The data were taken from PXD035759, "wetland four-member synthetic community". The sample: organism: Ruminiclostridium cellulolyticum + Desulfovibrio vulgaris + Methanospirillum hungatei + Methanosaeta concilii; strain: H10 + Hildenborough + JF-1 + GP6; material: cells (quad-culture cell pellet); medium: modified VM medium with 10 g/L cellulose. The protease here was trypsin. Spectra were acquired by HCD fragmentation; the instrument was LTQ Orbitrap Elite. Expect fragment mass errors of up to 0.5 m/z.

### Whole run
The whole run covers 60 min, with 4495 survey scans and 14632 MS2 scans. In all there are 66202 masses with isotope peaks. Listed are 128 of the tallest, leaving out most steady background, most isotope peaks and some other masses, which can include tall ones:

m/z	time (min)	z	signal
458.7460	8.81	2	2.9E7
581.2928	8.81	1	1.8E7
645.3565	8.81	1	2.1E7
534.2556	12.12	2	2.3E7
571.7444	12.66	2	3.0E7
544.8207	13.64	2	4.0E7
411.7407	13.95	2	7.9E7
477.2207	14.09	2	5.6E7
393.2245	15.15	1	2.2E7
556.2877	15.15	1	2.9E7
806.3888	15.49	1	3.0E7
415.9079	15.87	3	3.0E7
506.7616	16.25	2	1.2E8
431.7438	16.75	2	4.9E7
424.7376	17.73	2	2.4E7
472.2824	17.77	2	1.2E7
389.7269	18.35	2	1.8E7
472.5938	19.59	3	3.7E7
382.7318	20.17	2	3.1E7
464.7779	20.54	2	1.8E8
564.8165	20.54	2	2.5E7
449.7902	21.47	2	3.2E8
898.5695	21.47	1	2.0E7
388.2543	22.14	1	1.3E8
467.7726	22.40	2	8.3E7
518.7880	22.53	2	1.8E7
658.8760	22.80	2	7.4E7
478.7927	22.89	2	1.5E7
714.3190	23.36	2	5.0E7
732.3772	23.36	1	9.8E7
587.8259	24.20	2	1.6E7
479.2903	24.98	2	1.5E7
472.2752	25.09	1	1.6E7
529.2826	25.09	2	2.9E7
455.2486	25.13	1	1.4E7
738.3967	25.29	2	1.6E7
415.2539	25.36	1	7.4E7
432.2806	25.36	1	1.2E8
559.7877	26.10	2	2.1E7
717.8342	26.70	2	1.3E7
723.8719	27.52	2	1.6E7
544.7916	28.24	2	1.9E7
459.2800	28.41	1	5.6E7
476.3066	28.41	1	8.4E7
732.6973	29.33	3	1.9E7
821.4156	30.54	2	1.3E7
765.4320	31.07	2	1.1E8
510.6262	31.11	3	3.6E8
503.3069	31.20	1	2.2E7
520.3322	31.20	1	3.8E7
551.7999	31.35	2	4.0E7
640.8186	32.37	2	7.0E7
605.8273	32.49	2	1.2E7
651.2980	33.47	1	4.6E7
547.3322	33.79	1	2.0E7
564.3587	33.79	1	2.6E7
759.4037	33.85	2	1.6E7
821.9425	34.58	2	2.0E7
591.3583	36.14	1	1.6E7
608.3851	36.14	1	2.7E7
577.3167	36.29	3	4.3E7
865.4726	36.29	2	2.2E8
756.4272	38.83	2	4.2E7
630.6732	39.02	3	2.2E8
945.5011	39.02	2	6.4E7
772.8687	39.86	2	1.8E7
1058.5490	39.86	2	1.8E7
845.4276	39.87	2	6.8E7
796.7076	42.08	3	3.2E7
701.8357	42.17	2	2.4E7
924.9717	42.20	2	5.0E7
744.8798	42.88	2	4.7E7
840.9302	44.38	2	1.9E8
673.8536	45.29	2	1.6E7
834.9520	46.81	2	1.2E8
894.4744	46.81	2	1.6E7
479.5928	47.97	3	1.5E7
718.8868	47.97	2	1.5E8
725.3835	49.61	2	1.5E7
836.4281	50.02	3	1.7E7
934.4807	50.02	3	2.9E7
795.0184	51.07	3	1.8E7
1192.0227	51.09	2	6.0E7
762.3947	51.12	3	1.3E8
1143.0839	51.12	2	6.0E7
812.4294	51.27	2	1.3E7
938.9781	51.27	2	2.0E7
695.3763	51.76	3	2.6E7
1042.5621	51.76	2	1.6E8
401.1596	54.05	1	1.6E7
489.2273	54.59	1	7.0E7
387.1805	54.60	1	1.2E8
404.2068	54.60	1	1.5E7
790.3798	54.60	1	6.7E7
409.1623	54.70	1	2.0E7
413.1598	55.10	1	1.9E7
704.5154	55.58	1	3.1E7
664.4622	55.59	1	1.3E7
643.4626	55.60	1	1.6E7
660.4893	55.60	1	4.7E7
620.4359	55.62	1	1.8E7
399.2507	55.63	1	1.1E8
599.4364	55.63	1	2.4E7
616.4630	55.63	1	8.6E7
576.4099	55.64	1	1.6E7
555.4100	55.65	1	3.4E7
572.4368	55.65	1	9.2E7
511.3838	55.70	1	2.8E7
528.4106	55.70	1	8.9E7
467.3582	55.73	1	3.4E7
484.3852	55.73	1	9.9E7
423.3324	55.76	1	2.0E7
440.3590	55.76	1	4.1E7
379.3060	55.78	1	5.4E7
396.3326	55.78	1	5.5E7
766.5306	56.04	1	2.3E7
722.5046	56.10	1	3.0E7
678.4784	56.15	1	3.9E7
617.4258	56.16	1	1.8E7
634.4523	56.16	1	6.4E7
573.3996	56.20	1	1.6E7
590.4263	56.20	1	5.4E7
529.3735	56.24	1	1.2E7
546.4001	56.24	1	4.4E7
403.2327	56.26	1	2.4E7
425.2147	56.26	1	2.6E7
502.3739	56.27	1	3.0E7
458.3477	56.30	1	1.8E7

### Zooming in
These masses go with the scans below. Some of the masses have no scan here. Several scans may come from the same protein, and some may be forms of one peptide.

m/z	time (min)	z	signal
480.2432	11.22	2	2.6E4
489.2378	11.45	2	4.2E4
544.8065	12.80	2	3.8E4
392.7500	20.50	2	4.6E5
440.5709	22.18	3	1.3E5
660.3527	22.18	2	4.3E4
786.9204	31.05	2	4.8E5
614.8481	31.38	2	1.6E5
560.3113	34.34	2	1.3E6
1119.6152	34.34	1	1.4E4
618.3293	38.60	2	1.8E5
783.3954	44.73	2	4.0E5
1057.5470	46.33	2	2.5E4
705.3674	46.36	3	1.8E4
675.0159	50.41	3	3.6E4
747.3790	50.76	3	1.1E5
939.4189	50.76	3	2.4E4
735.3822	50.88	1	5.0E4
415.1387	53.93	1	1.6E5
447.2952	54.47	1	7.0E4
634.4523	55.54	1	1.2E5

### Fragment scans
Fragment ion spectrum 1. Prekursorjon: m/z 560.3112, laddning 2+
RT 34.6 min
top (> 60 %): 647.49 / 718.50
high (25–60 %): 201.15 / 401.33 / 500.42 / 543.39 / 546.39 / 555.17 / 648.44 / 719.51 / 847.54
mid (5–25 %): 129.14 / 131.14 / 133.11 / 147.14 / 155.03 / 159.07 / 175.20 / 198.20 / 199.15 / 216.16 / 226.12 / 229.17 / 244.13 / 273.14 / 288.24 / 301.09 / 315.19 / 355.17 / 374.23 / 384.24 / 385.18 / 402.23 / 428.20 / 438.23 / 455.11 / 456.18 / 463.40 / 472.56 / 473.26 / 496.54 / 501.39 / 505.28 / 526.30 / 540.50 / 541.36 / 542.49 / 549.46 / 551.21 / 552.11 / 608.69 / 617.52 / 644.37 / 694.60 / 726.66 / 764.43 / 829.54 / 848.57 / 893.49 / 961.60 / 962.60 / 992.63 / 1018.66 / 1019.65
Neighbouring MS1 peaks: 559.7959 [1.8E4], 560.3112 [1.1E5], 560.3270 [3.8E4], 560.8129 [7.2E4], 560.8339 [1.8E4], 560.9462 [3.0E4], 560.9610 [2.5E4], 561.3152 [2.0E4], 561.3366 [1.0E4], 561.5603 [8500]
Rank 1: TGNEAFVILR - 0.99
Peak annotations:
  131.14 a2
  159.07 b2
  175.20 y1
  273.14 b3
  288.24 y2
  374.23 a4
  384.24 b4-H2O
  401.33 y3
  402.23 b4
  456.18 b5-NH3
  472.56 y8-H2O 2+
  473.26 b5
  500.42 y4
  501.39 y4 M+1
  551.21 precursor-H2O 2+
  647.49 y5
  648.44 y5 M+1
  718.50 y6
  719.51 y6 M+1
  829.54 y7-H2O
  847.54 y7
  848.57 y7 M+1
  961.60 y8
  962.60 y8 M+1
  1018.66 y9
  1019.65 y9 M+1

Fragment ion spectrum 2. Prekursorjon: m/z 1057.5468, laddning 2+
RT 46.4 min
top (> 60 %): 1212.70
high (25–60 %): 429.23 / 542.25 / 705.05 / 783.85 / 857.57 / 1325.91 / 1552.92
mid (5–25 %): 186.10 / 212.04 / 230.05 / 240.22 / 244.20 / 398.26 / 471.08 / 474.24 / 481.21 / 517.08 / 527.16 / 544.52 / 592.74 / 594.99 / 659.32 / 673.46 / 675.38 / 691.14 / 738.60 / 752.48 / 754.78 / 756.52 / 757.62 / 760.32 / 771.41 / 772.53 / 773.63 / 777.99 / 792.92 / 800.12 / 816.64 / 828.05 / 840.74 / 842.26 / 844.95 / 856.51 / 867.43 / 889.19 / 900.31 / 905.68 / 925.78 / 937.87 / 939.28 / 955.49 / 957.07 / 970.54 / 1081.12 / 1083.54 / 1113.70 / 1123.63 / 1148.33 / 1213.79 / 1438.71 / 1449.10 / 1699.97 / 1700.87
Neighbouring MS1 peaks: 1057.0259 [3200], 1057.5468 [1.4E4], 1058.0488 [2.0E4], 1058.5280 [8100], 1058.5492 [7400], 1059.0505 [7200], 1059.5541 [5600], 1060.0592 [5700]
Rank 1: GTAGQFNLIEQDGQLIANPK - 0.99
Peak annotations:
  212.04 b3-H2O
  230.05 b3
  244.20 y2
  398.26 b5-NH3
  429.23 y4
  542.25 y5 or y10 2+
  544.52 b6-H2O
  659.32 b7-NH3
  771.41 b8-H2O
  840.74 y8
  955.49 y9
  1083.54 y10
  1212.70 y11
  1213.79 y11 M+1
  1325.91 y12
  1438.71 y13
  1552.92 y14
  1699.97 y15
  1700.87 y15 M+1

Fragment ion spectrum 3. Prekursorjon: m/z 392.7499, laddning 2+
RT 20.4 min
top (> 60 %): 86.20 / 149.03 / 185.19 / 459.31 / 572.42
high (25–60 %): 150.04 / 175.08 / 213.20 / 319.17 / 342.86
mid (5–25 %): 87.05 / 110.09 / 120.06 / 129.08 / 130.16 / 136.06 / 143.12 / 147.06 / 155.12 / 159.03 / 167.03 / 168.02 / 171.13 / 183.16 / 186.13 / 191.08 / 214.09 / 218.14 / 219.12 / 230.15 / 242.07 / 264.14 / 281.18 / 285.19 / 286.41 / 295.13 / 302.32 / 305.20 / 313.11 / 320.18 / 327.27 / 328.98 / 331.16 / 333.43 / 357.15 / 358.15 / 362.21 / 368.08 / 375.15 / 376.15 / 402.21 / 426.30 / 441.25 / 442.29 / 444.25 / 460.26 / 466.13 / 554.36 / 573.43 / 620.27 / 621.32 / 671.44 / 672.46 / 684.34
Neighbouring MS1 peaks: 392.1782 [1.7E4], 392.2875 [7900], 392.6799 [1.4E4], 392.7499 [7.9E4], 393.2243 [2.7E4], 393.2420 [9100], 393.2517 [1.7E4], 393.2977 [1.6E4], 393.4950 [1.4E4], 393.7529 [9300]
Rank 1: LVQVPTK - 0.65
Peak annotations:
  129.08 y1-H2O
  147.06 y1
  185.19 a2
  213.20 b2
  230.15 y2-H2O
  313.11 a3
  426.30 y4-H2O
  444.25 y4
  554.36 y5-H2O
  572.42 y5
  573.43 y5 M+1
  620.27 b6-H2O
  671.44 y6
  672.46 y6 M+1

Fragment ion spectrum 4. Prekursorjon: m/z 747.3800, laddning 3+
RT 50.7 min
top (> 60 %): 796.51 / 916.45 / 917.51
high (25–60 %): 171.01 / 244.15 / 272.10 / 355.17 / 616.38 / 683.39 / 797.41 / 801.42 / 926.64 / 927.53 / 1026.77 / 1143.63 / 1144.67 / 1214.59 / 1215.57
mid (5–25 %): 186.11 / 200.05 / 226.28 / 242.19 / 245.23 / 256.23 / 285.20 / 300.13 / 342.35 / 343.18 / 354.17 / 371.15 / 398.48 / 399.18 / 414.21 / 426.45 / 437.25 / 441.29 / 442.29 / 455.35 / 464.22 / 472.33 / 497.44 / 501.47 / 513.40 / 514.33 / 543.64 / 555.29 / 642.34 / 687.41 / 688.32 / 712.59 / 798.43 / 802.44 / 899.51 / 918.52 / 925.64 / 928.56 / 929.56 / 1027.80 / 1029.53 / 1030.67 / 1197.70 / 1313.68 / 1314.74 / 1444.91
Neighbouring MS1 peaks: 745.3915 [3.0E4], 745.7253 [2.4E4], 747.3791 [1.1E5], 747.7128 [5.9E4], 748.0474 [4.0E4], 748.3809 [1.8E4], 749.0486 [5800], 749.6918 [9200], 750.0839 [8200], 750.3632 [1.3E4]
Rank 1: VAEAAIQLMVANIDNADEQPK - 0.99
Peak annotations:
  171.01 b2
  226.28 y2-H2O
  244.15 y2
  300.13 b3
  342.35 b7 2+
  354.17 y3-H2O or b4-NH3
  371.15 b4
  442.29 b5
  555.29 b6
  616.38 y5
  683.39 b7
  687.41 y6
  796.51 b8
  797.41 b8 M+1
  801.42 y7
  802.44 y7 M+1
  899.51 a9 or y8-NH3
  916.45 y8
  927.53 b9
  928.56 b9 M+1
  1029.53 y9
  1143.63 y10
  1214.59 y11
  1215.57 y11 M+1
  1313.68 y12

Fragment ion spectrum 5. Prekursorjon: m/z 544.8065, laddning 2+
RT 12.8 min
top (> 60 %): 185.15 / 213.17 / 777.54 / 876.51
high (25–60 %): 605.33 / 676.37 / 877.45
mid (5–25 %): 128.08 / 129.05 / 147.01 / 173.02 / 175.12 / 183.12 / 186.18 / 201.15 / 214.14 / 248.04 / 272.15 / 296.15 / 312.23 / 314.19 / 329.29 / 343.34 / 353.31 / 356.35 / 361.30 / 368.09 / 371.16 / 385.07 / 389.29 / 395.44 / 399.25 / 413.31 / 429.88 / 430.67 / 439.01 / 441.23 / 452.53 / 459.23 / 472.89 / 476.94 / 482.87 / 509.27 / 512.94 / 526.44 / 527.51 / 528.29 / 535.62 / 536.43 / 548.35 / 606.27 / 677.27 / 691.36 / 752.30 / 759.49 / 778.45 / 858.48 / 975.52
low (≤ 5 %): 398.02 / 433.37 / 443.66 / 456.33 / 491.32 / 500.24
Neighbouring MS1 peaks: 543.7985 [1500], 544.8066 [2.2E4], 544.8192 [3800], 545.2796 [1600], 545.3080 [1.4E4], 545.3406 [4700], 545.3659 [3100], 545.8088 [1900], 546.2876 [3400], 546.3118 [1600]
Rank 1: VLVTAGTNGTR - 0.99
Peak annotations:
  175.12 y1
  185.15 a2
  213.17 b2
  312.23 b3
  389.29 y8 2+
  395.44 b4-H2O
  413.31 b4
  429.88 y9-H2O 2+
  439.01 y9 2+
  456.33 a5
  548.35 y5
  605.33 y6
  606.27 y6 M+1
  676.37 y7
  677.27 y7 M+1
  759.49 y8-H2O
  777.54 y8
  778.45 y8 M+1
  858.48 y9-H2O
  876.51 y9
  877.45 y9 M+1

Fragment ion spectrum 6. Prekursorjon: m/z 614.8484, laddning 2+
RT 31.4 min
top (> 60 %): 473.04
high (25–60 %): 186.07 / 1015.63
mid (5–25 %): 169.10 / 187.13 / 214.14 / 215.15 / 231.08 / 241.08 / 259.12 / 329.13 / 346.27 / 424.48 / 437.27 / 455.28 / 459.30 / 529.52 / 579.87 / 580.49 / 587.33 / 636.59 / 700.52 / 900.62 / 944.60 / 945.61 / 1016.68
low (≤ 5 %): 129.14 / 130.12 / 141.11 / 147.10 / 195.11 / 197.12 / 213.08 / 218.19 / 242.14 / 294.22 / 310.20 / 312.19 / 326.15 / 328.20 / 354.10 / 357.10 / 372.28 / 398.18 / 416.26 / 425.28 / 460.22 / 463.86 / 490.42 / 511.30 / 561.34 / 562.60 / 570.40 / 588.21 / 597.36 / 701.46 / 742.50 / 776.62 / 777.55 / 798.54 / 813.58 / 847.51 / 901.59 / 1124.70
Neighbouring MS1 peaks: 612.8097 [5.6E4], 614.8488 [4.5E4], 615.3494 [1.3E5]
Rank 1: NVDSIIQIQAK - 0.99
Peak annotations:
  129.14 y1-H2O
  147.10 y1
  186.07 a2
  197.12 b2-NH3
  214.14 b2
  218.19 y2
  294.22 y5 2+
  312.19 b3-NH3
  328.20 y3-H2O
  329.13 b3
  346.27 y3
  398.18 b4-H2O
  416.26 b4
  459.30 y4
  460.22 y4 M+1
  511.30 b5-H2O
  570.40 y5-NH3
  587.33 y5
  588.21 y5 M+1
  700.52 y6
  701.46 y6 M+1
  813.58 y7
  900.62 y8
  901.59 y8 M+1
  1015.63 y9
  1016.68 y9 M+1

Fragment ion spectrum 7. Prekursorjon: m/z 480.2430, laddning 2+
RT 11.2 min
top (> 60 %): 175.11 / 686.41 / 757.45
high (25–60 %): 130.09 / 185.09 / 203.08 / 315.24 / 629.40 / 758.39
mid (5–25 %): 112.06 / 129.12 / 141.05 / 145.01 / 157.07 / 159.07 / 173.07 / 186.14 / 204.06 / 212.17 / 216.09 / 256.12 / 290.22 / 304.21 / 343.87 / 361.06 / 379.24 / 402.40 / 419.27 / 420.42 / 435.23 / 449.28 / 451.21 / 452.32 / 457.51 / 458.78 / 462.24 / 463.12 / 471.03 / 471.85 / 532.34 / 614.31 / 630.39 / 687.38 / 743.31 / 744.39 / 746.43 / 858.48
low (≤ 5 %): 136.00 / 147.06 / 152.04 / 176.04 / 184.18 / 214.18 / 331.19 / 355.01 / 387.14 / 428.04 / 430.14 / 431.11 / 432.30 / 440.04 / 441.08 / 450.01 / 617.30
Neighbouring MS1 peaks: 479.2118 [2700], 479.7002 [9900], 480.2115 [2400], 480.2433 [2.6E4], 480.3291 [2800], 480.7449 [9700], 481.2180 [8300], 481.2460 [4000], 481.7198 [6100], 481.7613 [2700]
Rank 1: TTAGPIEDR - 0.99
Peak annotations:
  157.07 y1-H2O
  175.11 y1 or a2
  185.09 b2-H2O
  203.08 b2
  256.12 b3-H2O
  290.22 y2
  315.24 y5 2+
  331.19 b4
  343.87 y6 2+
  379.24 y7 2+
  419.27 y3
  532.34 y4
  629.40 y5
  630.39 y5 M+1
  686.41 y6
  687.38 y6 M+1
  757.45 y7
  758.39 y7 M+1
  858.48 y8

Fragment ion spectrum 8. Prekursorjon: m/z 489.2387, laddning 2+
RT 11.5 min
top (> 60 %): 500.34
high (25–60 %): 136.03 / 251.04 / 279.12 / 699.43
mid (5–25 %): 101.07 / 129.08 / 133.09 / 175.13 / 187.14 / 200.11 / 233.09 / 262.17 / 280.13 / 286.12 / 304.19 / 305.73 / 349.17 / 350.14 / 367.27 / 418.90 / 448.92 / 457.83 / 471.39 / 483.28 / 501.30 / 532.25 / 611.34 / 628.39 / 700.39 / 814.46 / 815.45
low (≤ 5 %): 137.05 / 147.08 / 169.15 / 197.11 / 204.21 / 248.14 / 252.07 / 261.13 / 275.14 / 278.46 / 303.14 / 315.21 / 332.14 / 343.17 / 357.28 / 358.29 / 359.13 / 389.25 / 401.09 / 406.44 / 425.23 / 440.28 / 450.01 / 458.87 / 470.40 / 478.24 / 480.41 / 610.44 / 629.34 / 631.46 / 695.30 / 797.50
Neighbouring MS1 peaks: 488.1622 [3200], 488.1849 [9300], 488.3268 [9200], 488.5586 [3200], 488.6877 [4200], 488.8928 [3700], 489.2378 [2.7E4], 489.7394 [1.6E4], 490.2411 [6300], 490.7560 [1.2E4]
Rank 1: YDAQPVER - 0.99
Peak annotations:
  175.13 y1
  251.04 a2
  261.13 b2-H2O
  279.12 b2
  304.19 y2
  332.14 b3-H2O
  350.14 b3
  478.24 b4
  483.28 y4-NH3
  500.34 y4
  501.30 y4 M+1
  610.44 y5-H2O
  611.34 y5-NH3
  628.39 y5
  629.34 y5 M+1
  699.43 y6
  700.39 y6 M+1
  797.50 y7-NH3
  814.46 y7
  815.45 y7 M+1

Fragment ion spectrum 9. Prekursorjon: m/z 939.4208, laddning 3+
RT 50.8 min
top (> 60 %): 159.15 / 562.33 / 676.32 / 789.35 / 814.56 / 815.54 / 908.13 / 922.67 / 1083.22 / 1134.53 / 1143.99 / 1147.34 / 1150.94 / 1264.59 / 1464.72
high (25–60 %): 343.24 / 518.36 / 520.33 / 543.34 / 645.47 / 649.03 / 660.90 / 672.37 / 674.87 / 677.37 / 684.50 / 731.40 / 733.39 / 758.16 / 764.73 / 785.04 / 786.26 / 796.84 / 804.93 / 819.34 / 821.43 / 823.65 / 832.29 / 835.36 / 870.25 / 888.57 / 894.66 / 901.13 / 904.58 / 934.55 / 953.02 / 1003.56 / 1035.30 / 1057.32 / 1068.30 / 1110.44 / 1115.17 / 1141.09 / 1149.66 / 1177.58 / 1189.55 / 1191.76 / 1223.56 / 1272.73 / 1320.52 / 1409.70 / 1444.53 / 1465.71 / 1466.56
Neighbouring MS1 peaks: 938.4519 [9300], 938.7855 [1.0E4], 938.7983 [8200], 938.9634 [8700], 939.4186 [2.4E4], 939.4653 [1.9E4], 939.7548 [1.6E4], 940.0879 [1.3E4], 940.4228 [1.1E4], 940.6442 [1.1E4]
Rank 1: LGM(ox)VTPGLFAWYGSGEDDDINNGSER - 0.99
Peak annotations:
  159.15 immonium W
  518.36 b5
  562.33 y5
  672.37 b7
  676.32 y6
  789.35 y7
  814.56 y15 2+
  904.58 y8
  1003.56 b10
  1134.53 y10
  1320.52 y12
  1409.70 b13
  1464.72 y14
  1465.71 y14 M+1

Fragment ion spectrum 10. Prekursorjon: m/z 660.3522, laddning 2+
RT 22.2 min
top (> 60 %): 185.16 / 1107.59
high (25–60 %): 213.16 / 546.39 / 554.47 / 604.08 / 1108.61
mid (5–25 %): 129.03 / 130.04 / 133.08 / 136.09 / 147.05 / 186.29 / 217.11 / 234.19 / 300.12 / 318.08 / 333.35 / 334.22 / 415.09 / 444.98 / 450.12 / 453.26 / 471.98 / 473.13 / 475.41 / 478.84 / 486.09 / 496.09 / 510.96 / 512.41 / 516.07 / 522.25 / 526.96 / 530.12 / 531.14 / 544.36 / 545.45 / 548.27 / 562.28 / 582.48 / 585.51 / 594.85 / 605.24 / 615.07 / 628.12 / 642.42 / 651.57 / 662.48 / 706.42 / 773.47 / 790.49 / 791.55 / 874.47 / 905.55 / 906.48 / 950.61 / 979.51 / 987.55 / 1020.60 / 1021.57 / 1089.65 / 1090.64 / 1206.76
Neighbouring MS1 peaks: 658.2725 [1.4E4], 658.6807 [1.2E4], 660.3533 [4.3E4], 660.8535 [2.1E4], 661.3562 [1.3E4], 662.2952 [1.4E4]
Rank 1: IVSDDMIGRVSK - 0.99
Peak annotations:
  147.05 y1
  185.16 a2
  213.16 b2
  217.11 y2-NH3
  234.19 y2
  300.12 b3
  333.35 y3
  453.26 y8 2+
  510.96 y9 2+
  512.41 b5-H2O
  546.39 y5
  554.47 y10 2+
  604.08 y11 2+
  642.42 y6-NH3
  651.57 precursor-H2O 2+
  773.47 y7-NH3
  790.49 y7
  791.55 y7 M+1
  905.55 y8
  906.48 y8 M+1
  987.55 b9
  1020.60 y9
  1021.57 y9 M+1
  1089.65 y10-H2O
  1107.59 y10
  1108.61 y10 M+1
  1206.76 y11

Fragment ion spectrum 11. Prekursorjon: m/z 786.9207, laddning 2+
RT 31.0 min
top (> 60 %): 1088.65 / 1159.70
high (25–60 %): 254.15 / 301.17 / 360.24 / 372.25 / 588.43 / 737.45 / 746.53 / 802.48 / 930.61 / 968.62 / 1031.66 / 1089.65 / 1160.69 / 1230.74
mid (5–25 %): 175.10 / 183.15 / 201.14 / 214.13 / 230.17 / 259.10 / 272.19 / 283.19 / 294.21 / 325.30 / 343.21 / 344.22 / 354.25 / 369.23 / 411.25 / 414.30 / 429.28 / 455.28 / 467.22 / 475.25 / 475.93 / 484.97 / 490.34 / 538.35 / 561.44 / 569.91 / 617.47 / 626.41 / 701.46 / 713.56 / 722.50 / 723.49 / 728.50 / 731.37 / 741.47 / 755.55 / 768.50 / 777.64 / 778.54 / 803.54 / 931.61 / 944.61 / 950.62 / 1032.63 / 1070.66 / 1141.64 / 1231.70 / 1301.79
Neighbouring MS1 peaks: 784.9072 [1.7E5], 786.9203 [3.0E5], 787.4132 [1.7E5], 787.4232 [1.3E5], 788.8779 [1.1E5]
Rank 1: ISAAAAGTQTILDNAR - 0.99
Peak annotations:
  175.10 y1
  183.15 b2-H2O
  201.14 b2
  254.15 b3-H2O
  272.19 b3
  325.30 b4-H2O
  343.21 b4 or y3-NH3
  360.24 y3
  414.30 b5
  475.25 y4
  588.43 y5
  701.46 y6
  802.48 y7
  803.54 y7 M+1
  930.61 y8
  931.61 y8 M+1
  968.62 b11-NH3
  1031.66 y9
  1032.63 y9 M+1
  1070.66 y10-H2O or a12
  1088.65 y10
  1089.65 y10 M+1
  1141.64 y11-H2O
  1159.70 y11
  1160.69 y11 M+1
  1230.74 y12
  1231.70 y12 M+1
  1301.79 y13

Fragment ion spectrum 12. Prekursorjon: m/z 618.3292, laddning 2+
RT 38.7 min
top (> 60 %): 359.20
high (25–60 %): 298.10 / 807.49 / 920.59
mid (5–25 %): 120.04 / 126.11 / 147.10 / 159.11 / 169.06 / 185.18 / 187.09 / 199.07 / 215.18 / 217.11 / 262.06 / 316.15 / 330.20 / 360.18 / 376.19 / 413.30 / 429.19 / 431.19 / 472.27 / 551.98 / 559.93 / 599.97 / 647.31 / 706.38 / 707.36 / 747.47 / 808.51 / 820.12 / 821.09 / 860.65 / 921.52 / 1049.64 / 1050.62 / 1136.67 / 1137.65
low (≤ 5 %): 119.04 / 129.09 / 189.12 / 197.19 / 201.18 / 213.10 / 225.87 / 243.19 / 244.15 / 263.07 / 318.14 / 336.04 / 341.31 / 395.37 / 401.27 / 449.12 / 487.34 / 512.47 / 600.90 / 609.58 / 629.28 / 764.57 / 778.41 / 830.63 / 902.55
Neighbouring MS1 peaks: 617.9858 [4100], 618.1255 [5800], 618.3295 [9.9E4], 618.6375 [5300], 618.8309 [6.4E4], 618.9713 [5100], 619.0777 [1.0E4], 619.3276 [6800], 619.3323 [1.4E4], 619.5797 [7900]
Rank 1: VSELTSFIPDK - 0.99
Peak annotations:
  120.04 immonium F
  129.09 y1-H2O
  147.10 y1
  159.11 a2
  169.06 b2-H2O
  187.09 b2
  262.06 y2
  298.10 b3-H2O
  316.15 b3
  359.20 y3
  360.18 y3 M+1
  401.27 a4
  429.19 b4
  472.27 y4
  559.93 y10-H2O 2+
  706.38 y6
  707.36 y6 M+1
  807.49 y7
  808.51 y7 M+1
  902.55 y8-H2O
  920.59 y8
  921.52 y8 M+1
  1049.64 y9
  1050.62 y9 M+1
  1136.67 y10
  1137.65 y10 M+1

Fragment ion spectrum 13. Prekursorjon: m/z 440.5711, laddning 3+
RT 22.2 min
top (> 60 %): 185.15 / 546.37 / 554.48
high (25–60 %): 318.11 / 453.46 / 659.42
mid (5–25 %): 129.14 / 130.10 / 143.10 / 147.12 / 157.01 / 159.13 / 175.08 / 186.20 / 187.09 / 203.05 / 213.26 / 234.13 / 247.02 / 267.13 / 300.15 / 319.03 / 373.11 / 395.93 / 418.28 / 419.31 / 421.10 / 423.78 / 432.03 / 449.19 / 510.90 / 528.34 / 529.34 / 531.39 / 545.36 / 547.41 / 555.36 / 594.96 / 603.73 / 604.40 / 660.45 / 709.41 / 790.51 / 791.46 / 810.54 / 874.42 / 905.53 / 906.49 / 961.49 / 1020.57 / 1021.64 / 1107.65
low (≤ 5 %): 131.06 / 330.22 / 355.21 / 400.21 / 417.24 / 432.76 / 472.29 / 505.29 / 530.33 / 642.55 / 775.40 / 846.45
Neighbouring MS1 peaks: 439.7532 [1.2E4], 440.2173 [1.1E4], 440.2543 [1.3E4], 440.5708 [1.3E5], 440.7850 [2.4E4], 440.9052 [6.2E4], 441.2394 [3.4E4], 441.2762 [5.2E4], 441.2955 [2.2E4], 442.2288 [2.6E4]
Same neutral mass as scan 10, in a different charge state and at about the same time. The peaks in common include scan 10's y7, y8, y8 2+, y9, y9 2+, y10, y10 2+ and y11 2+.
Rank 1: IVSDDMIGRVSK - 0.99
Peak annotations:
  129.14 y1-H2O
  130.10 y1-NH3
  147.12 y1
  185.15 a2
  213.26 b2
  234.13 y2
  300.15 b3
  330.22 y6 2+
  395.93 y7 2+
  453.46 y8 2+
  472.29 y4-NH3
  510.90 y9 2+
  528.34 y5-H2O
  529.34 y5-NH3
  545.36 y10-H2O 2+
  546.37 y5
  547.41 y5 M+1
  554.48 y10 2+
  594.96 y11-H2O 2+
  603.73 y11 2+
  659.42 y6
  660.45 y6 M+1
  790.51 y7
  791.46 y7 M+1
  905.53 y8
  906.49 y8 M+1
  1020.57 y9
  1021.64 y9 M+1
  1107.65 y10

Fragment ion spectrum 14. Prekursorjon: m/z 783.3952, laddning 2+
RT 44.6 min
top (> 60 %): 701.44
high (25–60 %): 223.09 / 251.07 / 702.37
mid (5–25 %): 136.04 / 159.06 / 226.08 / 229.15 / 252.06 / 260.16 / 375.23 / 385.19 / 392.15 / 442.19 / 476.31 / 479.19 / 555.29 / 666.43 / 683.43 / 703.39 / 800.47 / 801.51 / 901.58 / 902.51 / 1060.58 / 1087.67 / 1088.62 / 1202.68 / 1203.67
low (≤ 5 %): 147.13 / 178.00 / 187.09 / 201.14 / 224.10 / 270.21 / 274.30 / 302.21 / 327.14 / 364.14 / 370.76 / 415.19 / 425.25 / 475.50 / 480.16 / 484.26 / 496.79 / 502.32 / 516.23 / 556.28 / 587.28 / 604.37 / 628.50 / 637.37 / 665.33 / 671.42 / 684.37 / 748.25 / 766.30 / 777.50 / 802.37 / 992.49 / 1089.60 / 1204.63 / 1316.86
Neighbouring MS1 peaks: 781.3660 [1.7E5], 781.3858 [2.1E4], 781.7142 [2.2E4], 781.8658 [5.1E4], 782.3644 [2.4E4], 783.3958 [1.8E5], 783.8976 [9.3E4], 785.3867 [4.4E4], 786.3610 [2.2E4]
Rank 1: SYIDWTVPQTDLK - 0.99
Peak annotations:
  136.04 immonium Y
  147.13 y1
  159.06 immonium W
  223.09 a2
  251.07 b2
  260.16 y2
  364.14 b3
  375.23 y3
  442.19 y8-H2O 2+
  476.31 y4
  479.19 b4
  587.28 y5-NH3
  604.37 y5
  637.37 a5
  665.33 b5
  683.43 y6-H2O
  701.44 y6
  702.37 y6 M+1
  766.30 b6
  800.47 y7
  901.58 y8
  902.51 y8 M+1
  1087.67 y9
  1088.62 y9 M+1
  1202.68 y10
  1203.67 y10 M+1

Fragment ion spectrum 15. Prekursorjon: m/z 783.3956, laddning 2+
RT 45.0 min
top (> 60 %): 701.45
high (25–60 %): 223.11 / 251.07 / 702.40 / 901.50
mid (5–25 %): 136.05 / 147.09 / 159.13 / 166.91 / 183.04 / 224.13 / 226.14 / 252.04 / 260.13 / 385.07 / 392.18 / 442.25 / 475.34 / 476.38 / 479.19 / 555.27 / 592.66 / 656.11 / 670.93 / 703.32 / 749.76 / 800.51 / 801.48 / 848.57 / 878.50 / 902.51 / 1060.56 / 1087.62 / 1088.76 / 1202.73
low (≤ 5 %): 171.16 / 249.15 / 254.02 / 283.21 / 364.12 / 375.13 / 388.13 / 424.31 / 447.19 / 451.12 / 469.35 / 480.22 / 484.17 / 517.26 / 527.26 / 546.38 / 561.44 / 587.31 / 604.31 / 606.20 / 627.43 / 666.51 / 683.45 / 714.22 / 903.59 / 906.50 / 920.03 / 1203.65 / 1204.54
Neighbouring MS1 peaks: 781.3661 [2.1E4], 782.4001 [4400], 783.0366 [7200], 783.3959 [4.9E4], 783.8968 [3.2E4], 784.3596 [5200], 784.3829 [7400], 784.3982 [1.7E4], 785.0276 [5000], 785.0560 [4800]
The same precursor as scan 14 and at about the same time. Shared peaks include that scan's y3, y4, y5, y6, y7, y8, y9 and y10.
Rank 1: SYIDWTVPQTDLK - 0.99
Peak annotations:
  136.05 immonium Y
  147.09 y1
  159.13 immonium W
  223.11 a2
  251.07 b2
  260.13 y2
  364.12 b3
  375.13 y3
  442.25 y8-H2O 2+
  476.38 y4
  479.19 b4
  480.22 b4 M+1
  587.31 y5-NH3
  604.31 y5
  683.45 y6-H2O
  701.45 y6
  702.40 y6 M+1
  800.51 y7
  801.48 y7 M+1
  901.50 y8
  902.51 y8 M+1
  1087.62 y9
  1088.76 y9 M+1
  1202.73 y10
  1203.65 y10 M+1

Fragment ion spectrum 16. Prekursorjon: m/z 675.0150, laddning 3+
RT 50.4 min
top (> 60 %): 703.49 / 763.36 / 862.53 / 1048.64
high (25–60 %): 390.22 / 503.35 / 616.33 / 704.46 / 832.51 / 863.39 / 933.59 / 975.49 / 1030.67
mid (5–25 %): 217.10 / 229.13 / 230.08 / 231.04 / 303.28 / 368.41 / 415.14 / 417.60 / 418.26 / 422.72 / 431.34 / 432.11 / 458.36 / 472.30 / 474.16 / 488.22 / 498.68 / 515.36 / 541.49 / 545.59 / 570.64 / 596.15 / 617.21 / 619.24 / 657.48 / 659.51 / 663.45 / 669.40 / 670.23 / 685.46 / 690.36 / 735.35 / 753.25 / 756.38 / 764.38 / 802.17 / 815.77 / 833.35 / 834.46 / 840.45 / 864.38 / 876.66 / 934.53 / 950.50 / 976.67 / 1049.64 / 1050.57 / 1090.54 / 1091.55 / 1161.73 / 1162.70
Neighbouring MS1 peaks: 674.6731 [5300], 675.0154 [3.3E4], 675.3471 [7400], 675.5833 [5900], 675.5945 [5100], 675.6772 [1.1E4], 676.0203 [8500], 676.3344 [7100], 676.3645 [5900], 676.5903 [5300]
Rank 1: SADREGFVLDTESIISGVK - 0.99
Peak annotations:
  303.28 y3
  390.22 y4
  488.22 b9 2+
  503.35 y5
  616.33 b6 or y6
  685.46 y7-H2O
  703.49 y7
  735.35 a7
  763.36 b7
  764.38 b7 M+1
  832.51 y8
  833.35 y8 M+1
  862.53 b8
  863.39 b8 M+1
  933.59 y9
  975.49 b9
  976.67 b9 M+1
  1048.64 y10
  1049.64 y10 M+1
  1090.54 b10
  1091.55 b10 M+1
  1161.73 y11
  1162.70 y11 M+1

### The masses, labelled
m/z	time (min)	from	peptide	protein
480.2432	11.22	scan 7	TTAGPIEDR	Methyl-accepting chemotaxis sensory transducer (B8I868)
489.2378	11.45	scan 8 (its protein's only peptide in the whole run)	YDAQPVER	Glycoside hydrolase family 3 domain protein (B8I510) (rests on one peptide)
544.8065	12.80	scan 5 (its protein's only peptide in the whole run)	VLVTAGTNGTR	Uncharacterized protein (B8I8Y9) (rests on one peptide)
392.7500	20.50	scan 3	LVQVPTK (uncertain)	-
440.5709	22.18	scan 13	IVSDDMIGRVSK	Plasmid maintenance system antidote protein, XRE family (B8I007)
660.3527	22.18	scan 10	IVSDDMIGRVSK	Plasmid maintenance system antidote protein, XRE family (B8I007)
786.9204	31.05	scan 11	ISAAAAGTQTILDNAR	Methyl-accepting chemotaxis sensory transducer (B8I868)
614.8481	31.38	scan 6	NVDSIIQIQAK	Methyl-accepting chemotaxis sensory transducer (B8I868)
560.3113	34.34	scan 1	TGNEAFVILR	Amino acid-binding ACT domain protein (B8I7C6)
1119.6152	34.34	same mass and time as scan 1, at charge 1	TGNEAFVILR	Amino acid-binding ACT domain protein (B8I7C6)
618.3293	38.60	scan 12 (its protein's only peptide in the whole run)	VSELTSFIPDK	Threonylcarbamoyl-AMP synthase (B8I564) (rests on one peptide)
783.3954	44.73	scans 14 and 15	SYIDWTVPQTDLK	Outer membrane porin (Q72DY2)
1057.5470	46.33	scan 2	GTAGQFNLIEQDGQLIANPK	Polysaccharide deacetylase (B8I197)
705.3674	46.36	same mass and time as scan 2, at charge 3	GTAGQFNLIEQDGQLIANPK	Polysaccharide deacetylase (B8I197)
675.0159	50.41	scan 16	SADREGFVLDTESIISGVK	Methyl-accepting chemotaxis sensory transducer (B8I868)
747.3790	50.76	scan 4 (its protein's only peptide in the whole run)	VAEAAIQLMVANIDNADEQPK	Transcriptional regulator, LacI family (B8I1W6) (rests on one peptide)
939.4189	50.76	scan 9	LGM(ox)VTPGLFAWYGSGEDDDINNGSER	Outer membrane porin (Q72DY2)
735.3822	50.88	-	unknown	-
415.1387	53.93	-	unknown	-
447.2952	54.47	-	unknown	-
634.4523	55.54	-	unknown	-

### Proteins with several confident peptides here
- Scans 6, 7, 11 and 16: 4 peptides of Methyl-accepting chemotaxis sensory transducer (Ccel_2874, B8I868). These scans cover residues 159-167, 236-251, 510-528 and 733-743 of its 771 residues.
- Scans 9, 14 and 15: 2 peptides of Outer membrane porin (DVU_0797, Q72DY2, Nitratidesulfovibrio vulgaris). These scans cover residues 107-119 and 304-329 of its 476 residues.